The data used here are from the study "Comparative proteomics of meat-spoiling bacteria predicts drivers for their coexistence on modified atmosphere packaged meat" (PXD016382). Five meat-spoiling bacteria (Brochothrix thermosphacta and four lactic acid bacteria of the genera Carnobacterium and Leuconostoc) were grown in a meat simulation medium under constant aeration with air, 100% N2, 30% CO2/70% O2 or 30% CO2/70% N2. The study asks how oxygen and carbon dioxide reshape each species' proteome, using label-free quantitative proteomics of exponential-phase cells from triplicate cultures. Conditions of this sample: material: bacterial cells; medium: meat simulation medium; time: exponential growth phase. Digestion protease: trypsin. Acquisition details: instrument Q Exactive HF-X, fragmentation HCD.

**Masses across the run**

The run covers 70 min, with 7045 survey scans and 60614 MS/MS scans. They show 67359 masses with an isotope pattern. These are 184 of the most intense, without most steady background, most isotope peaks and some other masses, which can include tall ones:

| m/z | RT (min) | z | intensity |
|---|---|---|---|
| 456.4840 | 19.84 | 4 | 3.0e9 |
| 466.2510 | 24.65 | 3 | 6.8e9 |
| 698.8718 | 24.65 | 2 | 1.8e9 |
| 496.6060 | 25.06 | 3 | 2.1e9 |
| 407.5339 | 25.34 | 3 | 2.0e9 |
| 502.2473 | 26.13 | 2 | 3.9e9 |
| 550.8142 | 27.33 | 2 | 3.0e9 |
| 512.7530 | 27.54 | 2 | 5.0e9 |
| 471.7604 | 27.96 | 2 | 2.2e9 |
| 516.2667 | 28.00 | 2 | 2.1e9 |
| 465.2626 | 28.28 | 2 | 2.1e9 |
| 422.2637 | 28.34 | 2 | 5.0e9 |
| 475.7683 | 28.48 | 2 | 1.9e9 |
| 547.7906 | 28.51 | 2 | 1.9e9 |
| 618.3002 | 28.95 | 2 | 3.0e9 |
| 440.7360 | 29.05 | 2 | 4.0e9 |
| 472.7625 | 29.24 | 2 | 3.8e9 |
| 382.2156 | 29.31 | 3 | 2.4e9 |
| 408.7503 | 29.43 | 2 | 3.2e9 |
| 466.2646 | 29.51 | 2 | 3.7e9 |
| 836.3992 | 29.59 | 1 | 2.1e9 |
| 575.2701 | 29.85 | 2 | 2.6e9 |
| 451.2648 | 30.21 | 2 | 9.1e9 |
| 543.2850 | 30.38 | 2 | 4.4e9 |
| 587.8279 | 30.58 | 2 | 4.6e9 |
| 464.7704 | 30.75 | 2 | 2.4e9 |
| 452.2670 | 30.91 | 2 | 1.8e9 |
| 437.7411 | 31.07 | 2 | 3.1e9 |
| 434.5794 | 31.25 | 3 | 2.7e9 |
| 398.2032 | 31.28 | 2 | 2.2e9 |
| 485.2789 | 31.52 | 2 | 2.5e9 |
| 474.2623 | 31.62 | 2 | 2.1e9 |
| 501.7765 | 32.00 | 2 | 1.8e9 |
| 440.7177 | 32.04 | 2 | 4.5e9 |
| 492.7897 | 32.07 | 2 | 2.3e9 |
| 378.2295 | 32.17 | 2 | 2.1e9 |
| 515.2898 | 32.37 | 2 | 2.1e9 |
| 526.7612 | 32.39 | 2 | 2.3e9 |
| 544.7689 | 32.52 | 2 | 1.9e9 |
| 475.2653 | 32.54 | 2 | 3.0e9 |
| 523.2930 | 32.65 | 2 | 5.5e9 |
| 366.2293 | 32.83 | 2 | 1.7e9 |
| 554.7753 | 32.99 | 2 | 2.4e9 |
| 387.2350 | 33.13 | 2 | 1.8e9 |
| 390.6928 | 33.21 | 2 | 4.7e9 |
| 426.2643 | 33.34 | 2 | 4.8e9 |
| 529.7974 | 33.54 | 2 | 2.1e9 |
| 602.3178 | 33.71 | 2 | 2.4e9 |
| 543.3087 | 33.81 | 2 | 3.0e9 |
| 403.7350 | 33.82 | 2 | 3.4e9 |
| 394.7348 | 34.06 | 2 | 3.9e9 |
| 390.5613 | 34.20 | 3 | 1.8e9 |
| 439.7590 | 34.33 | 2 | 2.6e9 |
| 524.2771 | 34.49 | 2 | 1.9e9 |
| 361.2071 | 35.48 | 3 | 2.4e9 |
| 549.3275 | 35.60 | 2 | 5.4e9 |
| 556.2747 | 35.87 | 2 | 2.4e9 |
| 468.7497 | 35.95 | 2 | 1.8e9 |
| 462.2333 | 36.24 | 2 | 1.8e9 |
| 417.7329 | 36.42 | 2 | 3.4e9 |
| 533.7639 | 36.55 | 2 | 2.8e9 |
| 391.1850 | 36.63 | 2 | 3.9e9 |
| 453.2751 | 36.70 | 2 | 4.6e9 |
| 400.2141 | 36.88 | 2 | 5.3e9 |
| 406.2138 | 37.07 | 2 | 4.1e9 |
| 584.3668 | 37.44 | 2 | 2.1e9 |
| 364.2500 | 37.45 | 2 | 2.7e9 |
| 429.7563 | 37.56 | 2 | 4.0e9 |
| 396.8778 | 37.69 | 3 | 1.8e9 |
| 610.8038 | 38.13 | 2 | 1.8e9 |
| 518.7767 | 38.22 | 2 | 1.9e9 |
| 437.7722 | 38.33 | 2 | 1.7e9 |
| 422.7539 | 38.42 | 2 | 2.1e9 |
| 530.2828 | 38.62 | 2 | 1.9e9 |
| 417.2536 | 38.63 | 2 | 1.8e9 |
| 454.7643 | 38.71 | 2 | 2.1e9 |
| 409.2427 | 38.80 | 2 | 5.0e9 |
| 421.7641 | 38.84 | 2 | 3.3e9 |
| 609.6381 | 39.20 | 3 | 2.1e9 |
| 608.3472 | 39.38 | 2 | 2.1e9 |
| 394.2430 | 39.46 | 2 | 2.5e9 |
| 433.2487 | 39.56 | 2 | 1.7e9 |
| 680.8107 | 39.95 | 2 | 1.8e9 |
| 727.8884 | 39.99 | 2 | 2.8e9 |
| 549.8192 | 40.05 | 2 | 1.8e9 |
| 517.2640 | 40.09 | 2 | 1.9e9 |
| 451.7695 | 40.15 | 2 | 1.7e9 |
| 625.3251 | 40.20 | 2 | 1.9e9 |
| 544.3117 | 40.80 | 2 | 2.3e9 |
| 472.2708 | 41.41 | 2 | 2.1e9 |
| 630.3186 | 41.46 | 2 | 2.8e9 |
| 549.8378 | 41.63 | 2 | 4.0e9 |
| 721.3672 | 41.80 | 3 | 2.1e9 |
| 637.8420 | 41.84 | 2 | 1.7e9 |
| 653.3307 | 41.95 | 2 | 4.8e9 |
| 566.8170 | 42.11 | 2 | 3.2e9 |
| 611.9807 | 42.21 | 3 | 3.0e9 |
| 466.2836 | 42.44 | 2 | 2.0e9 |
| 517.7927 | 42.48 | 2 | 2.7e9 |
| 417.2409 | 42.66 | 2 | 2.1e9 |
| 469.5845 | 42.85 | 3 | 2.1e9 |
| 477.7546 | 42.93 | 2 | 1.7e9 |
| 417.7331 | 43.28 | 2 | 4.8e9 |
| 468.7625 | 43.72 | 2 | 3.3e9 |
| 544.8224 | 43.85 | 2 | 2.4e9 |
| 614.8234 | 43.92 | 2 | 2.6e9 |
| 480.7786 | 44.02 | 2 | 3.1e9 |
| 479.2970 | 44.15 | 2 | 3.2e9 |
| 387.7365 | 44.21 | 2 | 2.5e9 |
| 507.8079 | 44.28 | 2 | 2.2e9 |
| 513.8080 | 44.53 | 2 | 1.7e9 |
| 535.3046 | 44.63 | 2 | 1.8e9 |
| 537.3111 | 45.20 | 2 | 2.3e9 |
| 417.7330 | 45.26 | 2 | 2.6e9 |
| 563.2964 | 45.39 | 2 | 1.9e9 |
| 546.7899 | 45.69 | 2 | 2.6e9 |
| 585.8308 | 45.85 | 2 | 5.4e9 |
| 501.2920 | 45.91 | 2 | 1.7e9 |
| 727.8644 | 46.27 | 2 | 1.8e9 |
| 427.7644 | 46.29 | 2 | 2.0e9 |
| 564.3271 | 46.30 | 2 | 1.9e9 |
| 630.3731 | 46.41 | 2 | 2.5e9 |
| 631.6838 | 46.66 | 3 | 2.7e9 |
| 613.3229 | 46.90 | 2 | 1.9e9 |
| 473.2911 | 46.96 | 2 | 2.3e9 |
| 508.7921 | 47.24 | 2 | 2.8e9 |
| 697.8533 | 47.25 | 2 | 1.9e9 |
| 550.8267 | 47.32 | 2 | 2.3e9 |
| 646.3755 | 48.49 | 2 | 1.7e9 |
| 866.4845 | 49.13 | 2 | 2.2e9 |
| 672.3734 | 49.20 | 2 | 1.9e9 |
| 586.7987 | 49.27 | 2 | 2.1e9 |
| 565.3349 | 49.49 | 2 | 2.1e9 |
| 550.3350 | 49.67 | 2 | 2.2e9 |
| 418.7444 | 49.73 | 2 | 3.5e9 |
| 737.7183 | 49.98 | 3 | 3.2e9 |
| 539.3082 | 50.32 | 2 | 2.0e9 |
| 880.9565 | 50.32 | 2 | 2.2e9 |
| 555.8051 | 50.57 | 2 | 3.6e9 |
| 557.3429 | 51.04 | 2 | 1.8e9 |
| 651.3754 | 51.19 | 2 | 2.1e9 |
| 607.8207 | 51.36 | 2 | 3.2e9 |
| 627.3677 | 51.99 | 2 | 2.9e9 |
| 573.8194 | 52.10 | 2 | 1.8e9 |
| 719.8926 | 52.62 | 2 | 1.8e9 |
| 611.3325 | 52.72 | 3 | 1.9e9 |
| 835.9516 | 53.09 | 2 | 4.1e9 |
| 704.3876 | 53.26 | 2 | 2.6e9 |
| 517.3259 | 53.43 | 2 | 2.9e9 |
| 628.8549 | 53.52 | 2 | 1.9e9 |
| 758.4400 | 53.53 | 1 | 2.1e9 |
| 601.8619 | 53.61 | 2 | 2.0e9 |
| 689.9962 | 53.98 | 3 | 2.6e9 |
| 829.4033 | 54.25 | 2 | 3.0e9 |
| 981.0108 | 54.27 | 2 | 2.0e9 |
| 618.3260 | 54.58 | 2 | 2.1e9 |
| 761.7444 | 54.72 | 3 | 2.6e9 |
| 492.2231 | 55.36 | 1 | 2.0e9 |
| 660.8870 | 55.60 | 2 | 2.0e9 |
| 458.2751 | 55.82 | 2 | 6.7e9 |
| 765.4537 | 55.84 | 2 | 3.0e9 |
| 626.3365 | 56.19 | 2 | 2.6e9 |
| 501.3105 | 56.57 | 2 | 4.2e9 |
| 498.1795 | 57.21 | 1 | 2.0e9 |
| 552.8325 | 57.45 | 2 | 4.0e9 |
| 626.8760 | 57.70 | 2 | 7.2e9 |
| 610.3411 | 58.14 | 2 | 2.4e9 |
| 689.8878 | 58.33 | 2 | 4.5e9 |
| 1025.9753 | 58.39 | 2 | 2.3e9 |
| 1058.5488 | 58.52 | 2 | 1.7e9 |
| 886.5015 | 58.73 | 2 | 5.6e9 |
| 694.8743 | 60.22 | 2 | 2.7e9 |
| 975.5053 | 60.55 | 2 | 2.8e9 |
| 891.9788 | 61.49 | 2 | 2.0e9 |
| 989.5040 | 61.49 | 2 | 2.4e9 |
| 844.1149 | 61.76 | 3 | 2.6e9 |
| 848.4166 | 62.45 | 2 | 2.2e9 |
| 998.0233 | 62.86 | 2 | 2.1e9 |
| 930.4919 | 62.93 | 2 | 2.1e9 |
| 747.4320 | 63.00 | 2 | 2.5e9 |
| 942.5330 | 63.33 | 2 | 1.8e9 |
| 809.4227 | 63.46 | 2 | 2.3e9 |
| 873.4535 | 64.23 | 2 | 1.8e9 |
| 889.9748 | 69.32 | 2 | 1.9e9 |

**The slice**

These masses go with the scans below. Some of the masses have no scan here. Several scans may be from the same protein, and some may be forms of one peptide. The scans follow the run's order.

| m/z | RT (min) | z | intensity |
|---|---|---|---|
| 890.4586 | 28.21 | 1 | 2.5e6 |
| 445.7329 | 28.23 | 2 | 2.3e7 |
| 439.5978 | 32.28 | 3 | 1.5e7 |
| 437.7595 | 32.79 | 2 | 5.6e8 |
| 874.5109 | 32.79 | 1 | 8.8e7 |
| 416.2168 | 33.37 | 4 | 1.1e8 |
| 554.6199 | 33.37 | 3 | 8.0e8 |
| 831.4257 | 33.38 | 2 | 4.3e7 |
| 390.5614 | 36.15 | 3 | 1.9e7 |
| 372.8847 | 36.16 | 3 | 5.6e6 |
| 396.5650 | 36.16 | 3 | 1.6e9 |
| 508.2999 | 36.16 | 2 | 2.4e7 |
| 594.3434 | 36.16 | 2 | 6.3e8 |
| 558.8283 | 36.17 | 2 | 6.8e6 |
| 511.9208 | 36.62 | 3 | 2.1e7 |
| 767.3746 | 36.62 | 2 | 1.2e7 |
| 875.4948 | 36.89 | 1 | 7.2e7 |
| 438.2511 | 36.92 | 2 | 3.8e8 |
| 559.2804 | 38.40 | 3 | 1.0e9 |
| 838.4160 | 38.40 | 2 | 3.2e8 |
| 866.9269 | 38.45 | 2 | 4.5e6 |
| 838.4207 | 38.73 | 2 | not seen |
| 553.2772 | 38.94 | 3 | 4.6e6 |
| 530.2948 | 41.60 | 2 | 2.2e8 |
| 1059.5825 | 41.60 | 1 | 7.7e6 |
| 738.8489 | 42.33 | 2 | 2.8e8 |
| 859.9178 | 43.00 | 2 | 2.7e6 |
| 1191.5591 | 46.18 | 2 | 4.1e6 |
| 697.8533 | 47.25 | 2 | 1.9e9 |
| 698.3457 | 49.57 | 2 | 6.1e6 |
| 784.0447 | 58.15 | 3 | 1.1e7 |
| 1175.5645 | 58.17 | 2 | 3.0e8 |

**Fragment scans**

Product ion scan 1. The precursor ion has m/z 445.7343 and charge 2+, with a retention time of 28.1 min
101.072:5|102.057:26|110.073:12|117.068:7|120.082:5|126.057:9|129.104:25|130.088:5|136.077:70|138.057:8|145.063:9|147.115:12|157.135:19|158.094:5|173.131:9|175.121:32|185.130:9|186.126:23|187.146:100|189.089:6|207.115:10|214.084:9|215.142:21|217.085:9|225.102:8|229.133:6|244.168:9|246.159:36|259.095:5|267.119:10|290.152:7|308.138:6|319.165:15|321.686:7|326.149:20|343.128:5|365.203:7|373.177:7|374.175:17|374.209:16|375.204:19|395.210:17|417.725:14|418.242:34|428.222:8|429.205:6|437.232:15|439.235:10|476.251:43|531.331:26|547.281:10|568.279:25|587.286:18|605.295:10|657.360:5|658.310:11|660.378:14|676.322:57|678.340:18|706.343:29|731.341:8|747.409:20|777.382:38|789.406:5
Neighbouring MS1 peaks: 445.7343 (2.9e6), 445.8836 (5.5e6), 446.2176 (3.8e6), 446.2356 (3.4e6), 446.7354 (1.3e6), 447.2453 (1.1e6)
Peak assignments: 147.12 y1 | 319.17 y3 | 547.28 y5 | 676.32 y6 | 789.41 y7 | 395.21 y7++ | 215.14 b2 | 129.10 y1-H2O | 130.09 y1-NH3 | 658.31 y6-H2O | 187.15 a2 | 102.06 E immonium
Interpretation: TLEEVGDK, 90%
From: Chaperone protein DnaK (dnaK, A0A9Q3XUY8)

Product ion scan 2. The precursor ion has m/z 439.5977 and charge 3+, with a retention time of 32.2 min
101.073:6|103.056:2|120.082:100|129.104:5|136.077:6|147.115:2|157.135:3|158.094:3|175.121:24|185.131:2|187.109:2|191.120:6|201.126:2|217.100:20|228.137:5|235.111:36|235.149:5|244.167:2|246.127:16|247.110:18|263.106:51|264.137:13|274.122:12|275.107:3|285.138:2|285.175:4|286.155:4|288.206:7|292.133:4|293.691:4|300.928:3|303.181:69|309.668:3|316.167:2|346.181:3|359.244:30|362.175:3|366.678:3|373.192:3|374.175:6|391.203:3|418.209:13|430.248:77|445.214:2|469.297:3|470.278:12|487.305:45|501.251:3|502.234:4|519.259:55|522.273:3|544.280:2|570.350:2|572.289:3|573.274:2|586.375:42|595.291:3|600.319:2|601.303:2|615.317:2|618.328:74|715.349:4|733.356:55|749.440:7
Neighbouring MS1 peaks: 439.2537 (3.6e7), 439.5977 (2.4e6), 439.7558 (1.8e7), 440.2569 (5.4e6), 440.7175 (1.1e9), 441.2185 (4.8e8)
Peak assignments: nothing assigned
Interpretation: no reliable match

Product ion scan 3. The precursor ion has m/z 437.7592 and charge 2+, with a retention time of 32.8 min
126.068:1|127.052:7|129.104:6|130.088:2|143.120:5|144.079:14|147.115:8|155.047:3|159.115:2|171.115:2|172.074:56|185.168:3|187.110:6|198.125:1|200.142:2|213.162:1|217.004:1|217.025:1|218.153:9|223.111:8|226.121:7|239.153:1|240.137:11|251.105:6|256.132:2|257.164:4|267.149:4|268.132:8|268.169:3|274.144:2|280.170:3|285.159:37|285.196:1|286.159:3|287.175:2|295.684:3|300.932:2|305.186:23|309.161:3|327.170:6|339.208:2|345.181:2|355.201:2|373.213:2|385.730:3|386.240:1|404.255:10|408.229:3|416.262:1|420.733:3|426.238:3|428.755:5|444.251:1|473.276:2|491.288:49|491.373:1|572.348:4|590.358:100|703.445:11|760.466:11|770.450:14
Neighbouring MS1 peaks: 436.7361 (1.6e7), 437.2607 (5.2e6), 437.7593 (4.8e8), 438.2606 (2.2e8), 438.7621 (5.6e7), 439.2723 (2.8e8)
Peak assignments: 147.12 y1 | 218.15 y2 | 305.19 y3 | 404.26 y4 | 491.29 y5 | 590.36 y6 | 295.68 y6++ | 703.45 y7 | 760.47 y8 | 172.07 b2 | 285.16 b3 | 129.10 y1-H2O | 130.09 y1-NH3 | 200.14 y2-H2O | 287.18 y3-H2O | 473.28 y5-H2O | 572.35 y6-H2O | 155.05 b2-NH3 | 267.15 b3-H2O | 268.13 b3-NH3 | 144.08 a2 | 257.16 a3 | 428.76 precursor-H2O++ | 143.12 int. GI-CO | 159.12 int. VS-CO | 171.12 int. GI | 185.17 int. IV-CO | 187.11 int. VS | 213.16 int. IV | 256.13 int. SVS-H2O | 274.14 int. SVS | 345.18 int. SVSA | 373.21 int. VSVS
Interpretation: NGIVSVSAK, 99%
From: Chaperone protein DnaK (dnaK, A0A9Q3XUY8)

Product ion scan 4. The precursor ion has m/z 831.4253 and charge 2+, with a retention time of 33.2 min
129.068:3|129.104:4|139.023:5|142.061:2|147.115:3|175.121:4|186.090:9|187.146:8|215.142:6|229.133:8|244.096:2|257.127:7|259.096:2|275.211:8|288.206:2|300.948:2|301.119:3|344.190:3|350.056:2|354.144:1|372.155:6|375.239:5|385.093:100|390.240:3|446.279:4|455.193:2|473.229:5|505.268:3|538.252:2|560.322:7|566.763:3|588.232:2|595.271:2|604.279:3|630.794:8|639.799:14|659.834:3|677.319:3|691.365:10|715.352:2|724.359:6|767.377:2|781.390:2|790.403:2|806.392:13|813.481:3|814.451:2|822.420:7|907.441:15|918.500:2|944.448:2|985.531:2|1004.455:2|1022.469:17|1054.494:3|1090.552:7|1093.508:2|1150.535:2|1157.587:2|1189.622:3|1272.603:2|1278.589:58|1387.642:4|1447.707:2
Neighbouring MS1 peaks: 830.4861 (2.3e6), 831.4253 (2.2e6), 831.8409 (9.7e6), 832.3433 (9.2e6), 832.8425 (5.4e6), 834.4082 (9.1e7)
Against scan 1, this peptide measures about 771.38 Da heavier. The peaks in common include scan 1's b2 and y1. Shifted by that mass: that scan's y3 to 1090.55 (y10 here), y6 to 1447.71 (y13 here).
Peak assignments: 147.12 y1 | 275.21 y2 | 390.24 y3 | 505.27 y4 | 677.32 y6 | 790.40 y7 | 918.50 y8 | 1090.55 y10 | 1189.62 y11 | 659.83 y12++ | 1447.71 y13 | 724.36 y13++ | 215.14 b2 | 473.23 b4 | 985.53 b9 | 1157.59 b11 | 1272.60 b12 | 1387.64 b13 | 129.10 y1-H2O | 715.35 y13-H2O++ | 187.15 a2 | 822.42 precursor-H2O++
Interpretation: TLEEVGDKLGDDDKK, 99%
From: Chaperone protein DnaK (dnaK, A0A9Q3XUY8)

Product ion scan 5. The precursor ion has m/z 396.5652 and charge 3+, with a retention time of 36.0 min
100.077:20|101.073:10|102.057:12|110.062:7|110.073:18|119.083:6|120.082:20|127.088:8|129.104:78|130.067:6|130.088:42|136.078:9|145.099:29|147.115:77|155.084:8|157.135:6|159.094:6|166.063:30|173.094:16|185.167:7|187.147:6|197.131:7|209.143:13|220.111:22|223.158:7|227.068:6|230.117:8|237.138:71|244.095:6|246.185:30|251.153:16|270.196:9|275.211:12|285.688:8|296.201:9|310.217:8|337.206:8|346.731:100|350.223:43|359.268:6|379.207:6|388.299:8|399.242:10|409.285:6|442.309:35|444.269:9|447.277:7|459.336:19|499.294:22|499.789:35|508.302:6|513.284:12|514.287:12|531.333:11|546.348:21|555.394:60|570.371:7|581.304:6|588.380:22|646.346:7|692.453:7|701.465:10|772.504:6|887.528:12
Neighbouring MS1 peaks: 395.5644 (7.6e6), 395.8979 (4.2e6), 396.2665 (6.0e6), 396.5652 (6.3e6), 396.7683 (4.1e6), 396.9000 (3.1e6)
Peak assignments: 147.12 y1 | 275.21 y2 | 388.30 y3 | 459.34 y4 | 588.38 y5 | 701.47 y6 | 772.50 y7 | 887.53 y8 | 444.27 y8++ | 508.30 y9++ | 173.09 b2 | 129.10 y1-H2O | 130.09 y1-NH3 | 442.31 y4-NH3 | 570.37 y5-H2O | 285.69 y5-H2O++ | 499.29 y9-H2O++ | 499.79 y9-NH3++ | 155.08 b2-H2O | 145.10 a2 | 101.07 Q immonium | 102.06 E immonium
Interpretation: ATQDALEALKK, 99%
From: Chaperone protein DnaK (dnaK, A0A9Q3XUY8)
Another precursor seems to contribute: VHLPVVK (2+, m/z 396.27): 237.14 b2 | 246.19 y2 | 350.22 b3 | 447.28 b4 | 546.35 b5 | 555.39 y5 | 692.45 y6

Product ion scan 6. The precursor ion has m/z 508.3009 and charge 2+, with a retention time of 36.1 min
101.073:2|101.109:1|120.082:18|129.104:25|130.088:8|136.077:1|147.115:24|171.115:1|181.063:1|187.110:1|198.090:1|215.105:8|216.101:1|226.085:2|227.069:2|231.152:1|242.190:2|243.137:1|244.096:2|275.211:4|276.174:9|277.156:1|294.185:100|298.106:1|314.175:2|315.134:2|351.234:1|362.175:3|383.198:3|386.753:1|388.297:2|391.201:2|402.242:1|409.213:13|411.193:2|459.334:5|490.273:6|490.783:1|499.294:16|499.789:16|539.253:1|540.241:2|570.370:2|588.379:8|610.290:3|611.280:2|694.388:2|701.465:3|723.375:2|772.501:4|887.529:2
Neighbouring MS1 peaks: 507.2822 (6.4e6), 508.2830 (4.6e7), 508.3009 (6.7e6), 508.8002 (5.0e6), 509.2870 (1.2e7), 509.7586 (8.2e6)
Against scan 5, this peptide measures about 172.09 Da lighter. The two peak together, so the shorter may have broken off the longer in the ion source. Recurring here: scan 5's y1, y2, y3, y4, y5, y6, y7 and y8.
Peak assignments: 147.12 y1 | 275.21 y2 | 388.30 y3 | 459.33 y4 | 588.38 y5 | 701.47 y6 | 351.23 y6++ | 772.50 y7 | 386.75 y7++ | 887.53 y8 | 244.10 b2 | 315.13 b3 | 129.10 y1-H2O | 130.09 y1-NH3 | 570.37 y5-H2O | 226.09 b2-H2O | 227.07 b2-NH3 | 298.11 b3-NH3 | 411.19 b4-NH3 | 539.25 b5-H2O | 540.24 b5-NH3 | 610.29 b6-H2O | 611.28 b6-NH3 | 723.38 b7-H2O | 101.07 a1 | 216.10 a2 | 499.29 precursor-H2O++ | 499.79 precursor-NH3++ | 314.18 int. ALE | 101.11 K immonium
Interpretation: QDALEALKK, 99%
From: Chaperone protein DnaK (dnaK, A0A9Q3XUY8)

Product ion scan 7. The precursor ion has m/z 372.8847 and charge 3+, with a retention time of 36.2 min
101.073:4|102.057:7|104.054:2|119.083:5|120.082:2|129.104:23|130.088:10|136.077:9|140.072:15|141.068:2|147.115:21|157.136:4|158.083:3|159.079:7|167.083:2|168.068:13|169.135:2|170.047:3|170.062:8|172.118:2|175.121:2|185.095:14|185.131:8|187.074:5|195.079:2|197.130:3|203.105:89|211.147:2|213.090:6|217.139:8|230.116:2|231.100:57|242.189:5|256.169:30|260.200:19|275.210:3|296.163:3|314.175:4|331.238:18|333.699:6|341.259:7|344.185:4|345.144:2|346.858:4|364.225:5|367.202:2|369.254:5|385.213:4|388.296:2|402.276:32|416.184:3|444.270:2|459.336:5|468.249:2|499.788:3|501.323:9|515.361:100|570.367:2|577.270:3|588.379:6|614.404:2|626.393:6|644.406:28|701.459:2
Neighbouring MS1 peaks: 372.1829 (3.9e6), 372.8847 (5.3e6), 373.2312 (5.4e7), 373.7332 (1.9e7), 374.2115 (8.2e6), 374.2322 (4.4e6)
Compared with scan 5, this peptide measures about 71.04 Da lighter. The two peak together, so the shorter may have broken off the longer in the ion source. The peaks in common include that scan's y1, y2, y3, y4, y5, y6 and y8++.
Peak assignments: 147.12 y1 | 275.21 y2 | 388.30 y3 | 459.34 y4 | 588.38 y5 | 701.46 y6 | 444.27 y8++ | 230.12 b2 | 345.14 b3 | 416.18 b4 | 129.10 y1-H2O | 130.09 y1-NH3 | 570.37 y5-H2O | 499.79 y9-NH3++ | 213.09 b2-NH3 | 101.07 Q immonium | 102.06 E immonium
Interpretation: TQDALEALKK, 90%
From: Chaperone protein DnaK (dnaK, A0A9Q3XUY8)

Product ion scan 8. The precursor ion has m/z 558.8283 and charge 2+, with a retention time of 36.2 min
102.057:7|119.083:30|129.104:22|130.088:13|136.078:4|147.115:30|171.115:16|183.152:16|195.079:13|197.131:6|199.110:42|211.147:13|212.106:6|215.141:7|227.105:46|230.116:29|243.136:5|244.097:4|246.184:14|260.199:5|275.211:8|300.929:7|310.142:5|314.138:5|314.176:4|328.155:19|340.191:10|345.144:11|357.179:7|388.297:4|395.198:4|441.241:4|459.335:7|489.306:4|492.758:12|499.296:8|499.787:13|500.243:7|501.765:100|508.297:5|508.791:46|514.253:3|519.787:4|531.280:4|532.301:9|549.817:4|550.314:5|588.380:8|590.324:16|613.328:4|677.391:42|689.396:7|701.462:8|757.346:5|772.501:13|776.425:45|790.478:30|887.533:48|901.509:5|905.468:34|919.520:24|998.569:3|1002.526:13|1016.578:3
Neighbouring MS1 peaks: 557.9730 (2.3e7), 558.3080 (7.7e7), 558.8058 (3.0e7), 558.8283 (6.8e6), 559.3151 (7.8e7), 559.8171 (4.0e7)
Same neutral mass as scan 7, at another charge and at about the same time. The peaks in common include that scan's b2, b3, y1, y2, y3, y4, y5 and y6.
Peak assignments: 147.12 y1 | 275.21 y2 | 388.30 y3 | 459.34 y4 | 588.38 y5 | 701.46 y6 | 772.50 y7 | 887.53 y8 | 508.30 y9++ | 230.12 b2 | 345.14 b3 | 129.10 y1-H2O | 130.09 y1-NH3 | 998.57 y9-NH3 | 499.30 y9-H2O++ | 499.79 y9-NH3++ | 212.11 b2-H2O | 549.82 precursor-H2O++ | 550.31 precursor-NH3++ | 314.18 int. ALE | 102.06 E immonium
Interpretation: TQDALEALKK, 90%
From: Chaperone protein DnaK (dnaK, A0A9Q3XUY8)

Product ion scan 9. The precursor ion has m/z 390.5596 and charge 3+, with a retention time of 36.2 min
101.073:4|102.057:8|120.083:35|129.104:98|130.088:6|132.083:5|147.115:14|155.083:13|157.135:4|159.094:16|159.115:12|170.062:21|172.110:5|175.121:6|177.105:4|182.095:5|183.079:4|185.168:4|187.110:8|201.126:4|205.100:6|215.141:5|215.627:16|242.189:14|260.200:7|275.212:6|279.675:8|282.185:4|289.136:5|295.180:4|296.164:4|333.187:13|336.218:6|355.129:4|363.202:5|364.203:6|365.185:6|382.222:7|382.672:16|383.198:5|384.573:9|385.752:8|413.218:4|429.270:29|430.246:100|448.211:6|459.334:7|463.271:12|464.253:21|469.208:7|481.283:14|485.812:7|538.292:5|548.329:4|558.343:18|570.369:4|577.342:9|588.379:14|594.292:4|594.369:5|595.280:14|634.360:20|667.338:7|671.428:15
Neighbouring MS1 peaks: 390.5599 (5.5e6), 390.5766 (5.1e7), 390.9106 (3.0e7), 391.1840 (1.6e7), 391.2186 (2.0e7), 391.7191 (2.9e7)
Peak assignments: 147.12 y1 | 275.21 y2 | 459.33 y4 | 588.38 y5 | 155.08 b2 | 469.21 b5 | 129.10 y1-H2O | 130.09 y1-NH3 | 570.37 y5-H2O | 101.07 Q immonium | 102.06 E immonium
Interpretation: AT[Dehydrated]QDALEALKK, 30%; alternatively ATQD[Dehydrated]ALEALKK, 10%
These differ only in where the modification sits.
From: Chaperone protein DnaK (dnaK, A0A9Q3XUY8), if the peptide is right

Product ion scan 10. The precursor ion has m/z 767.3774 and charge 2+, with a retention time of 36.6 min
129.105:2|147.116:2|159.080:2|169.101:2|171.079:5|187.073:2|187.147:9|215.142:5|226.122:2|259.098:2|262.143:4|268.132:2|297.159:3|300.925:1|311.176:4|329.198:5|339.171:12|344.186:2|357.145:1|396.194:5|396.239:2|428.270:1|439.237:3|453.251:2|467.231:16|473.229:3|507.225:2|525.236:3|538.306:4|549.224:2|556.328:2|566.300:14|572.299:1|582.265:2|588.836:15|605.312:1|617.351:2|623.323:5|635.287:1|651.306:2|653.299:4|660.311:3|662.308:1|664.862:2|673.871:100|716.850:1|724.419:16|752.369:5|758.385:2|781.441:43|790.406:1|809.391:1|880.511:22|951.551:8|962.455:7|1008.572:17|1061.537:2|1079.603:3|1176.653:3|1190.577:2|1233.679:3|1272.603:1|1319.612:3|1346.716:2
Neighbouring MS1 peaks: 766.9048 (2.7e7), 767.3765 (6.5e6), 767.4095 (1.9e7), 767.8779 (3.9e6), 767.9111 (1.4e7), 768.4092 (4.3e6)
Relative to scan 4, the neutral mass is about 128.10 Da lighter. Shared peaks include scan 4's b2, b4, b12 and y1. Moved by the same mass: that scan's y3 to 262.14 (y2 here), y6 to 549.22 (y5 here), y7 to 662.31 (y6 here), y8 to 790.41 (y7 here), y10 to 962.46 (y9 here).
Peak assignments: 147.12 y1 | 262.14 y2 | 549.22 y5 | 662.31 y6 | 790.41 y7 | 962.46 y9 | 1190.58 y11 | 1319.61 y12 | 660.31 y12++ | 716.85 y13++ | 215.14 b2 | 344.19 b3 | 473.23 b4 | 572.30 b5 | 1272.60 b12 | 129.11 y1-H2O | 651.31 y12-H2O++ | 187.15 a2
Interpretation: TLEEVGDKLGDDDK, 90%
From: Chaperone protein DnaK (dnaK, A0A9Q3XUY8)

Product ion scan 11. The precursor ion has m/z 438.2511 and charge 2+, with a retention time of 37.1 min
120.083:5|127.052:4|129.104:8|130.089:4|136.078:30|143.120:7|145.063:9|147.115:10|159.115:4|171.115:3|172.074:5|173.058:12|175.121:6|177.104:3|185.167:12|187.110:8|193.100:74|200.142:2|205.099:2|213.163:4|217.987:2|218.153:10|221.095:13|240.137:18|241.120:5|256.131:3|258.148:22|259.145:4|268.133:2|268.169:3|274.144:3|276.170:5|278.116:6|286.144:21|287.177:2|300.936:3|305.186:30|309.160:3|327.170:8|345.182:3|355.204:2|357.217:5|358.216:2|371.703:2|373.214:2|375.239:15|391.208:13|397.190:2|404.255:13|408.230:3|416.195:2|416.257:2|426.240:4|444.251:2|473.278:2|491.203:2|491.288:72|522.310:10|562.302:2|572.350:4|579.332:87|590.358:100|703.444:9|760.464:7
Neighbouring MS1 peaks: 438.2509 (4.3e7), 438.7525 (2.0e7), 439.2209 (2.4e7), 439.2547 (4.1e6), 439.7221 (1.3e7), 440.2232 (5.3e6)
Against scan 3, the neutral mass is about 0.98 Da heavier. Recurring here: that scan's y1, y2, y3, y4, y5, y6, y7 and y8. Shifted by that mass: that scan's b2 to 173.06, b3 to 286.14.
Peak assignments: 147.12 y1 | 218.15 y2 | 305.19 y3 | 404.26 y4 | 491.29 y5 | 590.36 y6 | 703.44 y7 | 760.46 y8 | 173.06 b2 | 286.14 b3 | 129.10 y1-H2O | 130.09 y1-NH3 | 200.14 y2-H2O | 287.18 y3-H2O | 473.28 y5-H2O | 572.35 y6-H2O | 268.13 b3-H2O | 145.06 a2 | 258.15 a3 | 143.12 int. GI-CO | 159.12 int. VS-CO | 171.12 int. GI | 185.17 int. IV-CO | 187.11 int. VS | 213.16 int. IV | 256.13 int. SVS-H2O | 274.14 int. SVS | 345.18 int. SVSA | 357.22 int. GIVS | 373.21 int. VSVS
Interpretation: N[Deamidated]GIVSVSAK, 99%
From: Chaperone protein DnaK (dnaK, A0A9Q3XUY8)

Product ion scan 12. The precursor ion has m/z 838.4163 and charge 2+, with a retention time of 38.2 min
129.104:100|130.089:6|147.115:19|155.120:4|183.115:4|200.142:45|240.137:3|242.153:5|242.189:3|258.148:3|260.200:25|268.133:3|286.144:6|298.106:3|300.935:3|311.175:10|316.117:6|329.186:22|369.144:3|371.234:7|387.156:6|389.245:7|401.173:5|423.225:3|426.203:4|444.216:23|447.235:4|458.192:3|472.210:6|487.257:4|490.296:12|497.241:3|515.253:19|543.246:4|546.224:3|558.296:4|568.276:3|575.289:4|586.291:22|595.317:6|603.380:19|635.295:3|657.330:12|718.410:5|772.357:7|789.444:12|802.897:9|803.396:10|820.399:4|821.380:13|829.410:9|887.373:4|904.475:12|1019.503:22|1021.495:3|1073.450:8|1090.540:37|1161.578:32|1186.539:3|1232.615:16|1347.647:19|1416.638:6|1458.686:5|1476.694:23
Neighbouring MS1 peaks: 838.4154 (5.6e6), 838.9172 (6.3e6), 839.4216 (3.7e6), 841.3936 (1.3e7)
Peak assignments: 147.12 y1 | 260.20 y2 | 389.25 y3 | 490.30 y4 | 603.38 y5 | 718.41 y6 | 789.44 y7 | 904.48 y8 | 1019.50 y9 | 1090.54 y10 | 1161.58 y11 | 1232.62 y12 | 1347.65 y13 | 1476.69 y14 | 802.90 y15++ | 200.14 b2 | 329.19 b3 | 444.22 b4 | 515.25 b5 | 586.29 b6 | 657.33 b7 | 772.36 b8 | 1073.45 b11 | 1186.54 b12 | 1416.64 b14 | 129.10 y1-H2O | 130.09 y1-NH3 | 242.19 y2-H2O | 371.23 y3-H2O | 1458.69 y14-H2O | 183.12 b2-NH3 | 311.18 b3-H2O | 426.20 b4-H2O | 497.24 b5-H2O | 568.28 b6-H2O | 635.30 b13-H2O++ | 487.26 a5 | 558.30 a6 | 829.41 precursor-H2O++ | 240.14 int. KE-H2O | 258.15 int. KE | 298.11 int. EDA-H2O | 316.12 int. EDA | 387.16 int. EDAA | 803.40 y15++ isotope
Interpretation: AKEDAAADDADLTELK, 99%
From: Chaperone protein DnaK (dnaK, A0A9Q3XUY8)

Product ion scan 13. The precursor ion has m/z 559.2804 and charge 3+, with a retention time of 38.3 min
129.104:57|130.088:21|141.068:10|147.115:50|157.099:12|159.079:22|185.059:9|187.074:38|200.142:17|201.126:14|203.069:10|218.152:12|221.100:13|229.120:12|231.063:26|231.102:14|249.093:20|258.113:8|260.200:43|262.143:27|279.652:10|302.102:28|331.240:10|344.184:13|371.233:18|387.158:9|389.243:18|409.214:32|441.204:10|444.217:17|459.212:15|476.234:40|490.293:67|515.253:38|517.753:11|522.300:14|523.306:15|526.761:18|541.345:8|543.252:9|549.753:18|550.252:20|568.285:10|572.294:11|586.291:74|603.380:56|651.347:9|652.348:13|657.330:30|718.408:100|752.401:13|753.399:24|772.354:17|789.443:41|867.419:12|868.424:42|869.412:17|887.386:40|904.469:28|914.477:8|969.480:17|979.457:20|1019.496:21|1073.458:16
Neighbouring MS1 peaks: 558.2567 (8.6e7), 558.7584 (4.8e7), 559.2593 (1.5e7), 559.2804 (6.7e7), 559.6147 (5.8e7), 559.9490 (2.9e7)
The same neutral mass as scan 12, in a different charge state and at about the same time. Recurring here: that scan's y2, y3, y4, y5, y6, y7, y8 and y9.
Peak assignments: 147.12 y1 | 260.20 y2 | 389.24 y3 | 490.29 y4 | 603.38 y5 | 718.41 y6 | 789.44 y7 | 904.47 y8 | 1019.50 y9 | 200.14 b2 | 444.22 b4 | 515.25 b5 | 586.29 b6 | 657.33 b7 | 772.35 b8 | 887.39 b9 | 1073.46 b11 | 129.10 y1-H2O | 130.09 y1-NH3 | 371.23 y3-H2O | 568.29 b6-H2O | 159.08 int. DA-CO | 187.07 int. DA | 201.13 int. DL-CO | 203.07 int. DD-CO | 229.12 int. DL | 231.06 int. DD | 231.10 int. TE | 258.11 int. DAA | 302.10 int. ADD | 344.18 int. LTE | 387.16 int. EDAA | 459.21 int. DLTE
Interpretation: AKEDAAADDADLTELK, 99%
From: Chaperone protein DnaK (dnaK, A0A9Q3XUY8)
Another precursor seems to contribute: M[Oxidation]TDTEIFDK (2+, m/z 558.26): 249.09 b2 | 262.14 y2 | 409.21 y3 | 522.30 y4 | 651.35 y5 | 867.42 y7

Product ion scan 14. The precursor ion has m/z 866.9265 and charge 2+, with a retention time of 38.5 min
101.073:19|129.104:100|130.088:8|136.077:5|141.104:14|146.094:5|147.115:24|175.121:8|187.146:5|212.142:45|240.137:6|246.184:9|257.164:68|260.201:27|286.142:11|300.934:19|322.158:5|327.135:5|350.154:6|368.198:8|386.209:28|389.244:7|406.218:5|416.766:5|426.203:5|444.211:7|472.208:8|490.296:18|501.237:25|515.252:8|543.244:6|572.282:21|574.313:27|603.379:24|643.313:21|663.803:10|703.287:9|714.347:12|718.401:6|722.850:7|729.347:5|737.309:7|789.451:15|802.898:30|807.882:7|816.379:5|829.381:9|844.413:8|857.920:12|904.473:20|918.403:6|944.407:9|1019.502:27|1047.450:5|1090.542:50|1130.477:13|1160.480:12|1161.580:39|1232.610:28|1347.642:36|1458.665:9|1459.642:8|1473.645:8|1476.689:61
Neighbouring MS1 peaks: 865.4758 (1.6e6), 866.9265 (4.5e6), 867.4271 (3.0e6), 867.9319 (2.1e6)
Against scan 13, the neutral mass is about 57.02 Da heavier. Recurring here: scan 13's y2, y3, y4, y5, y6, y7, y8 and y9. Moved by the same mass: that scan's b2 to 257.16, b4 to 501.24, b6 to 643.31, b7 to 714.35, b8 to 829.38.
Peak assignments: 147.12 y1 | 260.20 y2 | 389.24 y3 | 490.30 y4 | 603.38 y5 | 718.40 y6 | 789.45 y7 | 904.47 y8 | 1019.50 y9 | 1090.54 y10 | 1161.58 y11 | 1232.61 y12 | 1347.64 y13 | 1476.69 y14 | 802.90 y15++ | 257.16 b2 | 386.21 b3 | 501.24 b4 | 643.31 b6 | 714.35 b7 | 829.38 b8 | 944.41 b9 | 1130.48 b11 | 1473.65 b14 | 129.10 y1-H2O | 130.09 y1-NH3 | 572.28 y11-H2O++ | 1458.67 y14-H2O | 240.14 b2-NH3 | 368.20 b3-H2O | 663.80 b13-H2O++ | 101.07 a1 | 857.92 precursor-H2O++
Interpretation: [Carbamidomethyl]-AKEDAAADDADLTELK, 85%
From: Chaperone protein DnaK (dnaK, A0A9Q3XUY8)

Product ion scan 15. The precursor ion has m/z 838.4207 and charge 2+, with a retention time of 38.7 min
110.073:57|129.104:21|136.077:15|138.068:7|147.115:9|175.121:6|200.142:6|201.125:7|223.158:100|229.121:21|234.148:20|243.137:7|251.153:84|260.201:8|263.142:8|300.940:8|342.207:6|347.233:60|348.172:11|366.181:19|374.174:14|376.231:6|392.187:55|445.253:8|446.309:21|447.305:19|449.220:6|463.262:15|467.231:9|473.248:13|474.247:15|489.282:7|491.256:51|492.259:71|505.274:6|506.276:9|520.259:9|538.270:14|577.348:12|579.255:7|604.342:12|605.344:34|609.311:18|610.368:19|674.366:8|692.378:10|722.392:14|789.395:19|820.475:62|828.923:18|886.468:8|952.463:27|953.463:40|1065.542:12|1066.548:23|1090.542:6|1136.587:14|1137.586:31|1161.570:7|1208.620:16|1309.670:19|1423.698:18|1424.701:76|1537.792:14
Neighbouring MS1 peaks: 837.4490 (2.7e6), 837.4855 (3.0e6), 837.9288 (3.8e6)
Same neutral mass as scan 13, in a different charge state and at about the same time. The peaks in common include that scan's b2, y1 and y2.
Peak assignments: 147.12 y1 | 260.20 y2 | 1090.54 y10 | 1161.57 y11 | 200.14 b2 | 129.10 y1-H2O | 886.47 y8-H2O
Interpretation: AKEDAAADDADLTELK, 90%
From: Chaperone protein DnaK (dnaK, A0A9Q3XUY8)
Another precursor seems to contribute: HIDTAAIYGNEASVGR (2+, m/z 837.43): 175.12 y1 | 251.15 b2 | 366.18 b3 | 467.23 b4 | 489.28 y5 | 538.27 b5 | 609.31 b6 | 722.39 b7 | 789.40 y8 | 952.46 y9 | 1065.54 y10 | 1136.59 y11 | 1423.70 y14

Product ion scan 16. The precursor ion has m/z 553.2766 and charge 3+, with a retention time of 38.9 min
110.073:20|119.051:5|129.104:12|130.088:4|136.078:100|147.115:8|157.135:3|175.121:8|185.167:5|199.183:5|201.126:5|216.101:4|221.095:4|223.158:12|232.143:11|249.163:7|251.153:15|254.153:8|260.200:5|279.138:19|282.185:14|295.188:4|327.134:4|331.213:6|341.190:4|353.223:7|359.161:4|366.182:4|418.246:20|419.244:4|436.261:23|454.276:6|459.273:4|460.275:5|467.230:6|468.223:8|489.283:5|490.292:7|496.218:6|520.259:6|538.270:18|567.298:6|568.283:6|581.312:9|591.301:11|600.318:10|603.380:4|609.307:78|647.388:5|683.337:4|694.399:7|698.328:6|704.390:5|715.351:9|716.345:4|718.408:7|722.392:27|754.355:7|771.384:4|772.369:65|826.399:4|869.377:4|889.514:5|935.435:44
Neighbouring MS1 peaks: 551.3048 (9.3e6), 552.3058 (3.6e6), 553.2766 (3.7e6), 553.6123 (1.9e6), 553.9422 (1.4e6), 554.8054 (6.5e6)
Peak assignments: 147.12 y1 | 260.20 y2 | 490.29 y4 | 603.38 y5 | 718.41 y6 | 568.28 b6 | 754.36 b8 | 869.38 b9 | 129.10 y1-H2O | 130.09 y1-NH3
Interpretation: AKED[Dehydrated]AAADDADLTELK, 20%; alternatively AKE[Dehydrated]DAAADDADLTELK, 10%
These differ only in where the modification sits.
From: Chaperone protein DnaK (dnaK, A0A9Q3XUY8), if the peptide is right

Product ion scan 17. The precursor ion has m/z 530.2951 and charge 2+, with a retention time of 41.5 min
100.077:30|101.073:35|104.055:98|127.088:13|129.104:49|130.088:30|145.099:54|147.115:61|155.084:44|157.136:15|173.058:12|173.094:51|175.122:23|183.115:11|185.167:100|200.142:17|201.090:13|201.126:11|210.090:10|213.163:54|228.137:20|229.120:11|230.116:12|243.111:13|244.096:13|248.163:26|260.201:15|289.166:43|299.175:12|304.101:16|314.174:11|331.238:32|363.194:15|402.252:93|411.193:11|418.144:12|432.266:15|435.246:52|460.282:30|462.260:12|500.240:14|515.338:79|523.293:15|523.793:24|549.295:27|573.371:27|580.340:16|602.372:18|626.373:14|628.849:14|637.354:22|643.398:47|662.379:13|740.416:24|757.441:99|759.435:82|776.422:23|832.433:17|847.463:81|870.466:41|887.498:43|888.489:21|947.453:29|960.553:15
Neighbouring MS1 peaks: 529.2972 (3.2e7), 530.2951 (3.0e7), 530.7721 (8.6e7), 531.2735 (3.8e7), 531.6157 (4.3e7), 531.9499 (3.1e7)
Against scan 5, the neutral mass is about 128.10 Da lighter. The peaks in common include that scan's b2 and y1. Shifted by that mass: scan 5's y3 to 260.20 (y2 here), y4 to 331.24 (y3 here), y5 to 460.28 (y4 here), y6 to 573.37 (y5 here), y8 to 759.44 (y7 here).
Peak assignments: 147.12 y1 | 260.20 y2 | 331.24 y3 | 460.28 y4 | 573.37 y5 | 759.44 y7 | 887.50 y8 | 173.09 b2 | 129.10 y1-H2O | 130.09 y1-NH3 | 870.47 y8-NH3 | 435.25 y8-H2O++ | 155.08 b2-H2O | 145.10 a2 | 314.17 int. ALE | 101.07 Q immonium
Interpretation: ATQDALEALK, 99%
From: Chaperone protein DnaK (dnaK, A0A9Q3XUY8)
Another precursor seems to contribute: DGMNQILNR (2+, m/z 530.77): 173.06 b2 | 175.12 y1 | 289.17 y2 | 304.10 b3 | 402.25 y3 | 418.14 b4 | 515.34 y4 | 643.40 y5 | 757.44 y6 | 888.49 y7

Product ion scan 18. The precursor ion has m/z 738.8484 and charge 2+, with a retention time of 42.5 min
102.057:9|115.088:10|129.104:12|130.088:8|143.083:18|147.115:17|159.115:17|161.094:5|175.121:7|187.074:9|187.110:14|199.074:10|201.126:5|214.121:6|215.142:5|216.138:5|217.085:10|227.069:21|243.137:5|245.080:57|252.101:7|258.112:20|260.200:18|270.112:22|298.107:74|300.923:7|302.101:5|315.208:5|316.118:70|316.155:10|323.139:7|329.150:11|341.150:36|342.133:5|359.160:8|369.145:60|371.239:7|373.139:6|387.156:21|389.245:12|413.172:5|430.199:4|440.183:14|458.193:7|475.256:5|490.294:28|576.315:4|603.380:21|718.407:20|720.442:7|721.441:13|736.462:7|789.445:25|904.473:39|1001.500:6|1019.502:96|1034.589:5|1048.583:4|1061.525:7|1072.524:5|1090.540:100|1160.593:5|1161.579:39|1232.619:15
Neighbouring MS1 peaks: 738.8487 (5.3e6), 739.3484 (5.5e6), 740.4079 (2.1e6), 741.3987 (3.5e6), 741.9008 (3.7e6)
Relative to scan 12, the neutral mass is about 199.14 Da lighter. The peaks in common include that scan's y5, y6, y7, y8, y9, y10, y11 and y12. Shifted by that mass: that scan's b4 to 245.08 (b2 here), b5 to 316.12 (b3 here), b6 to 387.16 (b4 here), b7 to 458.19 (b5 here).
Peak assignments: 147.12 y1 | 260.20 y2 | 389.25 y3 | 490.29 y4 | 603.38 y5 | 718.41 y6 | 789.45 y7 | 904.47 y8 | 1019.50 y9 | 1090.54 y10 | 1161.58 y11 | 1232.62 y12 | 245.08 b2 | 316.12 b3 | 387.16 b4 | 458.19 b5 | 129.10 y1-H2O | 130.09 y1-NH3 | 1001.50 y9-H2O | 1072.52 y10-H2O | 227.07 b2-H2O | 298.11 b3-H2O | 369.15 b4-H2O | 440.18 b5-H2O | 102.06 a1 | 217.09 a2 | 359.16 a4 | 430.20 a5 | 115.09 int. AA-CO | 143.08 int. AA | 187.07 int. DA | 214.12 int. AAA | 215.14 int. LT | 243.14 int. EL | 258.11 int. DAA | 302.10 int. ADD | 329.15 int. DAAA | 373.14 int. AADD
Interpretation: EDAAADDADLTELK, 99%
From: Chaperone protein DnaK (dnaK, A0A9Q3XUY8)

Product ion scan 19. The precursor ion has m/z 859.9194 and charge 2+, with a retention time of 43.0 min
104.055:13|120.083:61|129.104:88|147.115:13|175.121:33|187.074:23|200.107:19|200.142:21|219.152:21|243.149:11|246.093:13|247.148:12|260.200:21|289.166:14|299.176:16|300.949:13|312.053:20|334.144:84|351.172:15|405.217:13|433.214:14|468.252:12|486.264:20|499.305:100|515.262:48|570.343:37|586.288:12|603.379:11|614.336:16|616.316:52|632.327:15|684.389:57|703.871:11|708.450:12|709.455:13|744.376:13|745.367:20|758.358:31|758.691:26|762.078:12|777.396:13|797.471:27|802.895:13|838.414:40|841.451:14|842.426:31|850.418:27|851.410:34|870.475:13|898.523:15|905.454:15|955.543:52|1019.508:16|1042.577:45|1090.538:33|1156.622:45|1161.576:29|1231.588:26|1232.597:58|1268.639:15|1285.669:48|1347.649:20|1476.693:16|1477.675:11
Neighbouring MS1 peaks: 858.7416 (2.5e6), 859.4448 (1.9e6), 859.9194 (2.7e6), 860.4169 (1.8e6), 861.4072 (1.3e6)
Against scan 15, this peptide measures about 43.00 Da heavier. Shared peaks include scan 15's y1, y2, y10 and y11.
Peak assignments: 147.12 y1 | 260.20 y2 | 603.38 y5 | 1019.51 y9 | 1090.54 y10 | 1161.58 y11 | 1347.65 y13 | 1476.69 y14 | 802.90 y15++ | 243.15 b2 | 129.10 y1-H2O | 851.41 precursor-NH3++
Interpretation: [Carbamyl]-AKEDAAADDADLTELK, 70%
From: Chaperone protein DnaK (dnaK, A0A9Q3XUY8), if the peptide is right

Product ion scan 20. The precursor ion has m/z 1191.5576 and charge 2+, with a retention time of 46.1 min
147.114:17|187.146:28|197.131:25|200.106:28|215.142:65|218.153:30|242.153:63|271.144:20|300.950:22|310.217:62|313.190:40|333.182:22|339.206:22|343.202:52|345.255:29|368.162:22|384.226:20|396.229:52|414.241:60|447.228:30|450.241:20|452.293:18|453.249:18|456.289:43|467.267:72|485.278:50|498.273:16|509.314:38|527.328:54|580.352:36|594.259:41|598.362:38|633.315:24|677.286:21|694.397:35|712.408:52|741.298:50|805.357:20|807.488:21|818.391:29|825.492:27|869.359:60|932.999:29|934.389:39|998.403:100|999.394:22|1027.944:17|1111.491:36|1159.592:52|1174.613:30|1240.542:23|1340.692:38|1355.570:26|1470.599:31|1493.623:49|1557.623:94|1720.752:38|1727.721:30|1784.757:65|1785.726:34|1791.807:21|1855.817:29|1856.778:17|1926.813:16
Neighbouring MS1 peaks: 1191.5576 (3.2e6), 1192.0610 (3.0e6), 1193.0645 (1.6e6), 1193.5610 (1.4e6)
Peak assignments: 147.11 y1 | 218.15 y2 | 333.18 y3 | 447.23 y4 | 594.26 y5 | 741.30 y6 | 869.36 y7 | 998.40 y8 | 1111.49 y9 | 1240.54 y10 | 1355.57 y11 | 1470.60 y12 | 1557.62 y13 | 1727.72 y15 | 1784.76 y16 | 1855.82 y17 | 1926.81 y18 | 1027.94 y19++ | 215.14 b2 | 456.29 b4 | 527.33 b5 | 598.36 b6 | 712.41 b8 | 825.49 b9 | 805.36 y7-CH4SO | 1493.62 y13-CH4SO | 1720.75 y16-CH4SO | 197.13 b2-H2O | 310.22 b3-H2O | 509.31 b5-H2O | 580.35 b6-H2O | 694.40 b8-H2O | 807.49 b9-H2O | 187.15 a2 | 200.11 int. QA | 242.15 int. IQ | 271.14 int. QAA | 313.19 int. IQA | 343.20 int. TIQ | 384.23 int. IQAA | 414.24 int. TIQA
Interpretation: ITIQAAGGLSDDEIEQM[Oxidation]M[Oxidation]NDAK, 99%
From: Chaperone protein DnaK (dnaK, A0A9Q3XUY8)

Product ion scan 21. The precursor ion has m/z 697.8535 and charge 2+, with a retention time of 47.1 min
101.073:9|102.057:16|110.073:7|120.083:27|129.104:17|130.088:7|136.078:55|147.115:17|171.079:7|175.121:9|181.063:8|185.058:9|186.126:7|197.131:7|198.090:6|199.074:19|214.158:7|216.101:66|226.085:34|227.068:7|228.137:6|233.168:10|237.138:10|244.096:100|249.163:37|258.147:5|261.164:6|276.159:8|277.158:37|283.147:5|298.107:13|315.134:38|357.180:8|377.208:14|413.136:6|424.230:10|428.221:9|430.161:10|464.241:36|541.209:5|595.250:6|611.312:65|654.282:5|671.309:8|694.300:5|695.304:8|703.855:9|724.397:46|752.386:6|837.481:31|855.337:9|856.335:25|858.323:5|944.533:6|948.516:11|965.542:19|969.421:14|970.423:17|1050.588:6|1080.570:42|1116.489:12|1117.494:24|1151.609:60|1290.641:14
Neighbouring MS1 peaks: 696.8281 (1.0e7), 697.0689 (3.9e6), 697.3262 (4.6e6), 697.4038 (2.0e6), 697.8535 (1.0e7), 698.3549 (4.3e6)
Peak assignments: 147.12 y1 | 276.16 y2 | 377.21 y3 | 464.24 y4 | 611.31 y5 | 724.40 y6 | 837.48 y7 | 965.54 y8 | 1080.57 y9 | 1151.61 y10 | 244.10 b2 | 315.13 b3 | 430.16 b4 | 671.31 b6 | 129.10 y1-H2O | 130.09 y1-NH3 | 258.15 y2-H2O | 948.52 y8-NH3 | 226.09 b2-H2O | 227.07 b2-NH3 | 298.11 b3-NH3 | 413.14 b4-NH3 | 654.28 b6-NH3 | 216.10 a2 | 233.17 int. IF-CO | 261.16 int. IF | 357.18 int. DQL | 428.22 int. ADQL | 101.07 Q immonium | 102.06 E immonium | 120.08 F immonium
Interpretation: NEADQLIFSTEK, 99%
From: Chaperone protein DnaK (dnaK, A0A9Q3XUY8)

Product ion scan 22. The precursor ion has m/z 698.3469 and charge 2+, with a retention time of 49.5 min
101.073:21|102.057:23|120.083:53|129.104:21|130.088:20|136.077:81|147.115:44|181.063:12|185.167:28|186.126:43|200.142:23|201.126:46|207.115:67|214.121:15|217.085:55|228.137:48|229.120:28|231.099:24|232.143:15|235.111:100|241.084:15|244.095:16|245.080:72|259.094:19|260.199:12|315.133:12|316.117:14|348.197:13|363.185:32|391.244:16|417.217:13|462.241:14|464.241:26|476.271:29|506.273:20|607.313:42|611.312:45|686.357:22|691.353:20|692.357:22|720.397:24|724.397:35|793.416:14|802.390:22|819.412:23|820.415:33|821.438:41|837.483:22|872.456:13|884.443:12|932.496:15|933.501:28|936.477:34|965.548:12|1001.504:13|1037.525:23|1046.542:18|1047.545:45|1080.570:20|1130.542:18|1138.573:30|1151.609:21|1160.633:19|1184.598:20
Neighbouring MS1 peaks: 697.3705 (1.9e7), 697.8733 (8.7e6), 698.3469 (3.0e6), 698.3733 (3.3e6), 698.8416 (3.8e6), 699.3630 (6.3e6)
Relative to scan 21, the neutral mass is about 0.99 Da heavier. Shared peaks include scan 21's y1, y4, y5, y6, y7, y8, y9 and y10. Moved by the same mass: scan 21's b2 to 245.08, b3 to 316.12.
Peak assignments: 147.12 y1 | 464.24 y4 | 611.31 y5 | 724.40 y6 | 837.48 y7 | 965.55 y8 | 1080.57 y9 | 1151.61 y10 | 245.08 b2 | 316.12 b3 | 129.10 y1-H2O | 130.09 y1-NH3 | 217.09 a2 | 315.13 int. ADQ | 348.20 int. IFS | 101.07 Q immonium | 102.06 E immonium | 120.08 F immonium
Interpretation: N[Deamidated]EADQLIFSTEK, 95%
From: Chaperone protein DnaK (dnaK, A0A9Q3XUY8)

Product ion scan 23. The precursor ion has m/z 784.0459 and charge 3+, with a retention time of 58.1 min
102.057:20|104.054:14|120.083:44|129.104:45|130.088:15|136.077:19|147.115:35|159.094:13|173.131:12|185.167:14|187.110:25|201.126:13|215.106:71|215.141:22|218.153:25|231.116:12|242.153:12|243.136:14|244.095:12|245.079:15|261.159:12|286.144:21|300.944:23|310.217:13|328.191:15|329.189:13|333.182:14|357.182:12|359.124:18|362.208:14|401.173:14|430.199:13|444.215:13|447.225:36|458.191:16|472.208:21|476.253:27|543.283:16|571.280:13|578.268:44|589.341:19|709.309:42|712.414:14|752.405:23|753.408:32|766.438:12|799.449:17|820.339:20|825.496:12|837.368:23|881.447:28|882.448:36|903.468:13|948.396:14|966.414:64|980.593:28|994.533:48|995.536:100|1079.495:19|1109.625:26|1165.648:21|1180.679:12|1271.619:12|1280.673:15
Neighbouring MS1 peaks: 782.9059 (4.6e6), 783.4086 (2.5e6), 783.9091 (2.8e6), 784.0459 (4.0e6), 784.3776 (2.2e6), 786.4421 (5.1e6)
Against scan 20, this peptide measures about 31.98 Da lighter. The peaks in common include that scan's b2, b8, b9, y1, y2, y3 and y4. Moved by the same mass: that scan's y6 to 709.31, y7 to 837.37, y8 to 966.41, y9 to 1079.50.
Peak assignments: 147.12 y1 | 218.15 y2 | 333.18 y3 | 447.23 y4 | 578.27 y5 | 709.31 y6 | 837.37 y7 | 966.41 y8 | 1079.50 y9 | 215.14 b2 | 712.41 b8 | 825.50 b9 | 1271.62 b13 | 129.10 y1-H2O | 130.09 y1-NH3 | 201.13 y2-NH3 | 430.20 y4-NH3 | 820.34 y7-NH3 | 948.40 y8-H2O | 310.22 b3-H2O | 102.06 E immonium | 104.05 M immonium
Interpretation: ITIQAAGGLSDDEIEQMMNDAK, 99%
From: Chaperone protein DnaK (dnaK, A0A9Q3XUY8)
Another precursor seems to contribute: VDADGILEYLNTNK (2+, m/z 782.91): 215.11 b2 | 261.16 y2 | 286.14 b3 | 362.21 y3 | 401.17 b4 | 458.19 b5 | 476.25 y4 | 571.28 b6 | 589.34 y5 | 752.41 y6 | 881.45 y7 | 994.53 y8

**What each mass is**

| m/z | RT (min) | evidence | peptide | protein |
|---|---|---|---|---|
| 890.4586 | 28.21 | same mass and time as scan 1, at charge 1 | TLEEVGDK | dnaK |
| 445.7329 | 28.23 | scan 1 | TLEEVGDK | dnaK |
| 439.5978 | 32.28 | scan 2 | unknown | - |
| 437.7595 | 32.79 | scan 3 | NGIVSVSAK | dnaK |
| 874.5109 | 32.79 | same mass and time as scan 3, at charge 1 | NGIVSVSAK | dnaK |
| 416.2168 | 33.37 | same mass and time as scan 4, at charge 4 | TLEEVGDKLGDDDKK | dnaK |
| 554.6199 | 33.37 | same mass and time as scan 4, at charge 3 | TLEEVGDKLGDDDKK | dnaK |
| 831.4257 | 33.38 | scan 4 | TLEEVGDKLGDDDKK | dnaK |
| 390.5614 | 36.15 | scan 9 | AT[Dehydrated]QDALEALKK (only a guess) | dnaK, if the peptide is right |
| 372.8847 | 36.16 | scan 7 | TQDALEALKK | dnaK |
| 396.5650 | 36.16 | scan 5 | ATQDALEALKK | dnaK |
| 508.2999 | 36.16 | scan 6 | QDALEALKK | dnaK |
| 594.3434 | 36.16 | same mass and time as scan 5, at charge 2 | ATQDALEALKK | dnaK |
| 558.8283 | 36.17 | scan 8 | TQDALEALKK | dnaK |
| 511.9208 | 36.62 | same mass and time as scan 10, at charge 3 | TLEEVGDKLGDDDK | dnaK |
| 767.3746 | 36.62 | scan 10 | TLEEVGDKLGDDDK | dnaK |
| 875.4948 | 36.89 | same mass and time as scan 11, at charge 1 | N[Deamidated]GIVSVSAK | dnaK |
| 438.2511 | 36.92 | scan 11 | N[Deamidated]GIVSVSAK | dnaK |
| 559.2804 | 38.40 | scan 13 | AKEDAAADDADLTELK | dnaK |
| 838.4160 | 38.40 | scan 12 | AKEDAAADDADLTELK | dnaK |
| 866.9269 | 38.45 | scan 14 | [Carbamidomethyl]-AKEDAAADDADLTELK | dnaK |
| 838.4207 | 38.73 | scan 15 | AKEDAAADDADLTELK | dnaK |
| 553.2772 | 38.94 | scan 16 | AKED[Dehydrated]AAADDADLTELK (only a guess) | dnaK, if the peptide is right |
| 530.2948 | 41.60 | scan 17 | ATQDALEALK | dnaK |
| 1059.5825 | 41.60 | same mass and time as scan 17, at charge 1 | ATQDALEALK | dnaK |
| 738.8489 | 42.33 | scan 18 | EDAAADDADLTELK | dnaK |
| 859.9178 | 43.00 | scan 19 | [Carbamyl]-AKEDAAADDADLTELK (uncertain) | dnaK, if the peptide is right |
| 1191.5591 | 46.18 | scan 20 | ITIQAAGGLSDDEIEQM[Oxidation]M[Oxidation]NDAK | dnaK |
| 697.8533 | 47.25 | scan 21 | NEADQLIFSTEK | dnaK |
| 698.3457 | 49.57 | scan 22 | N[Deamidated]EADQLIFSTEK | dnaK |
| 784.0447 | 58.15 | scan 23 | ITIQAAGGLSDDEIEQMMNDAK | dnaK |
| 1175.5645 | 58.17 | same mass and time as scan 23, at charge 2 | ITIQAAGGLSDDEIEQMMNDAK | dnaK |

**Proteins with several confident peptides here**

- Scans 1, 3, 4, 5, 6, 7, 8, 10, 11, 12, 13, 14, 15, 17, 18, 20, 21, 22 and 23: 12 peptides of Chaperone protein DnaK (dnaK, A0A9Q3XUY8). These scans cover residues 452-460, 470-491 and 508-561 of its 614 residues. Scans 9, 16 and 19 may belong here too.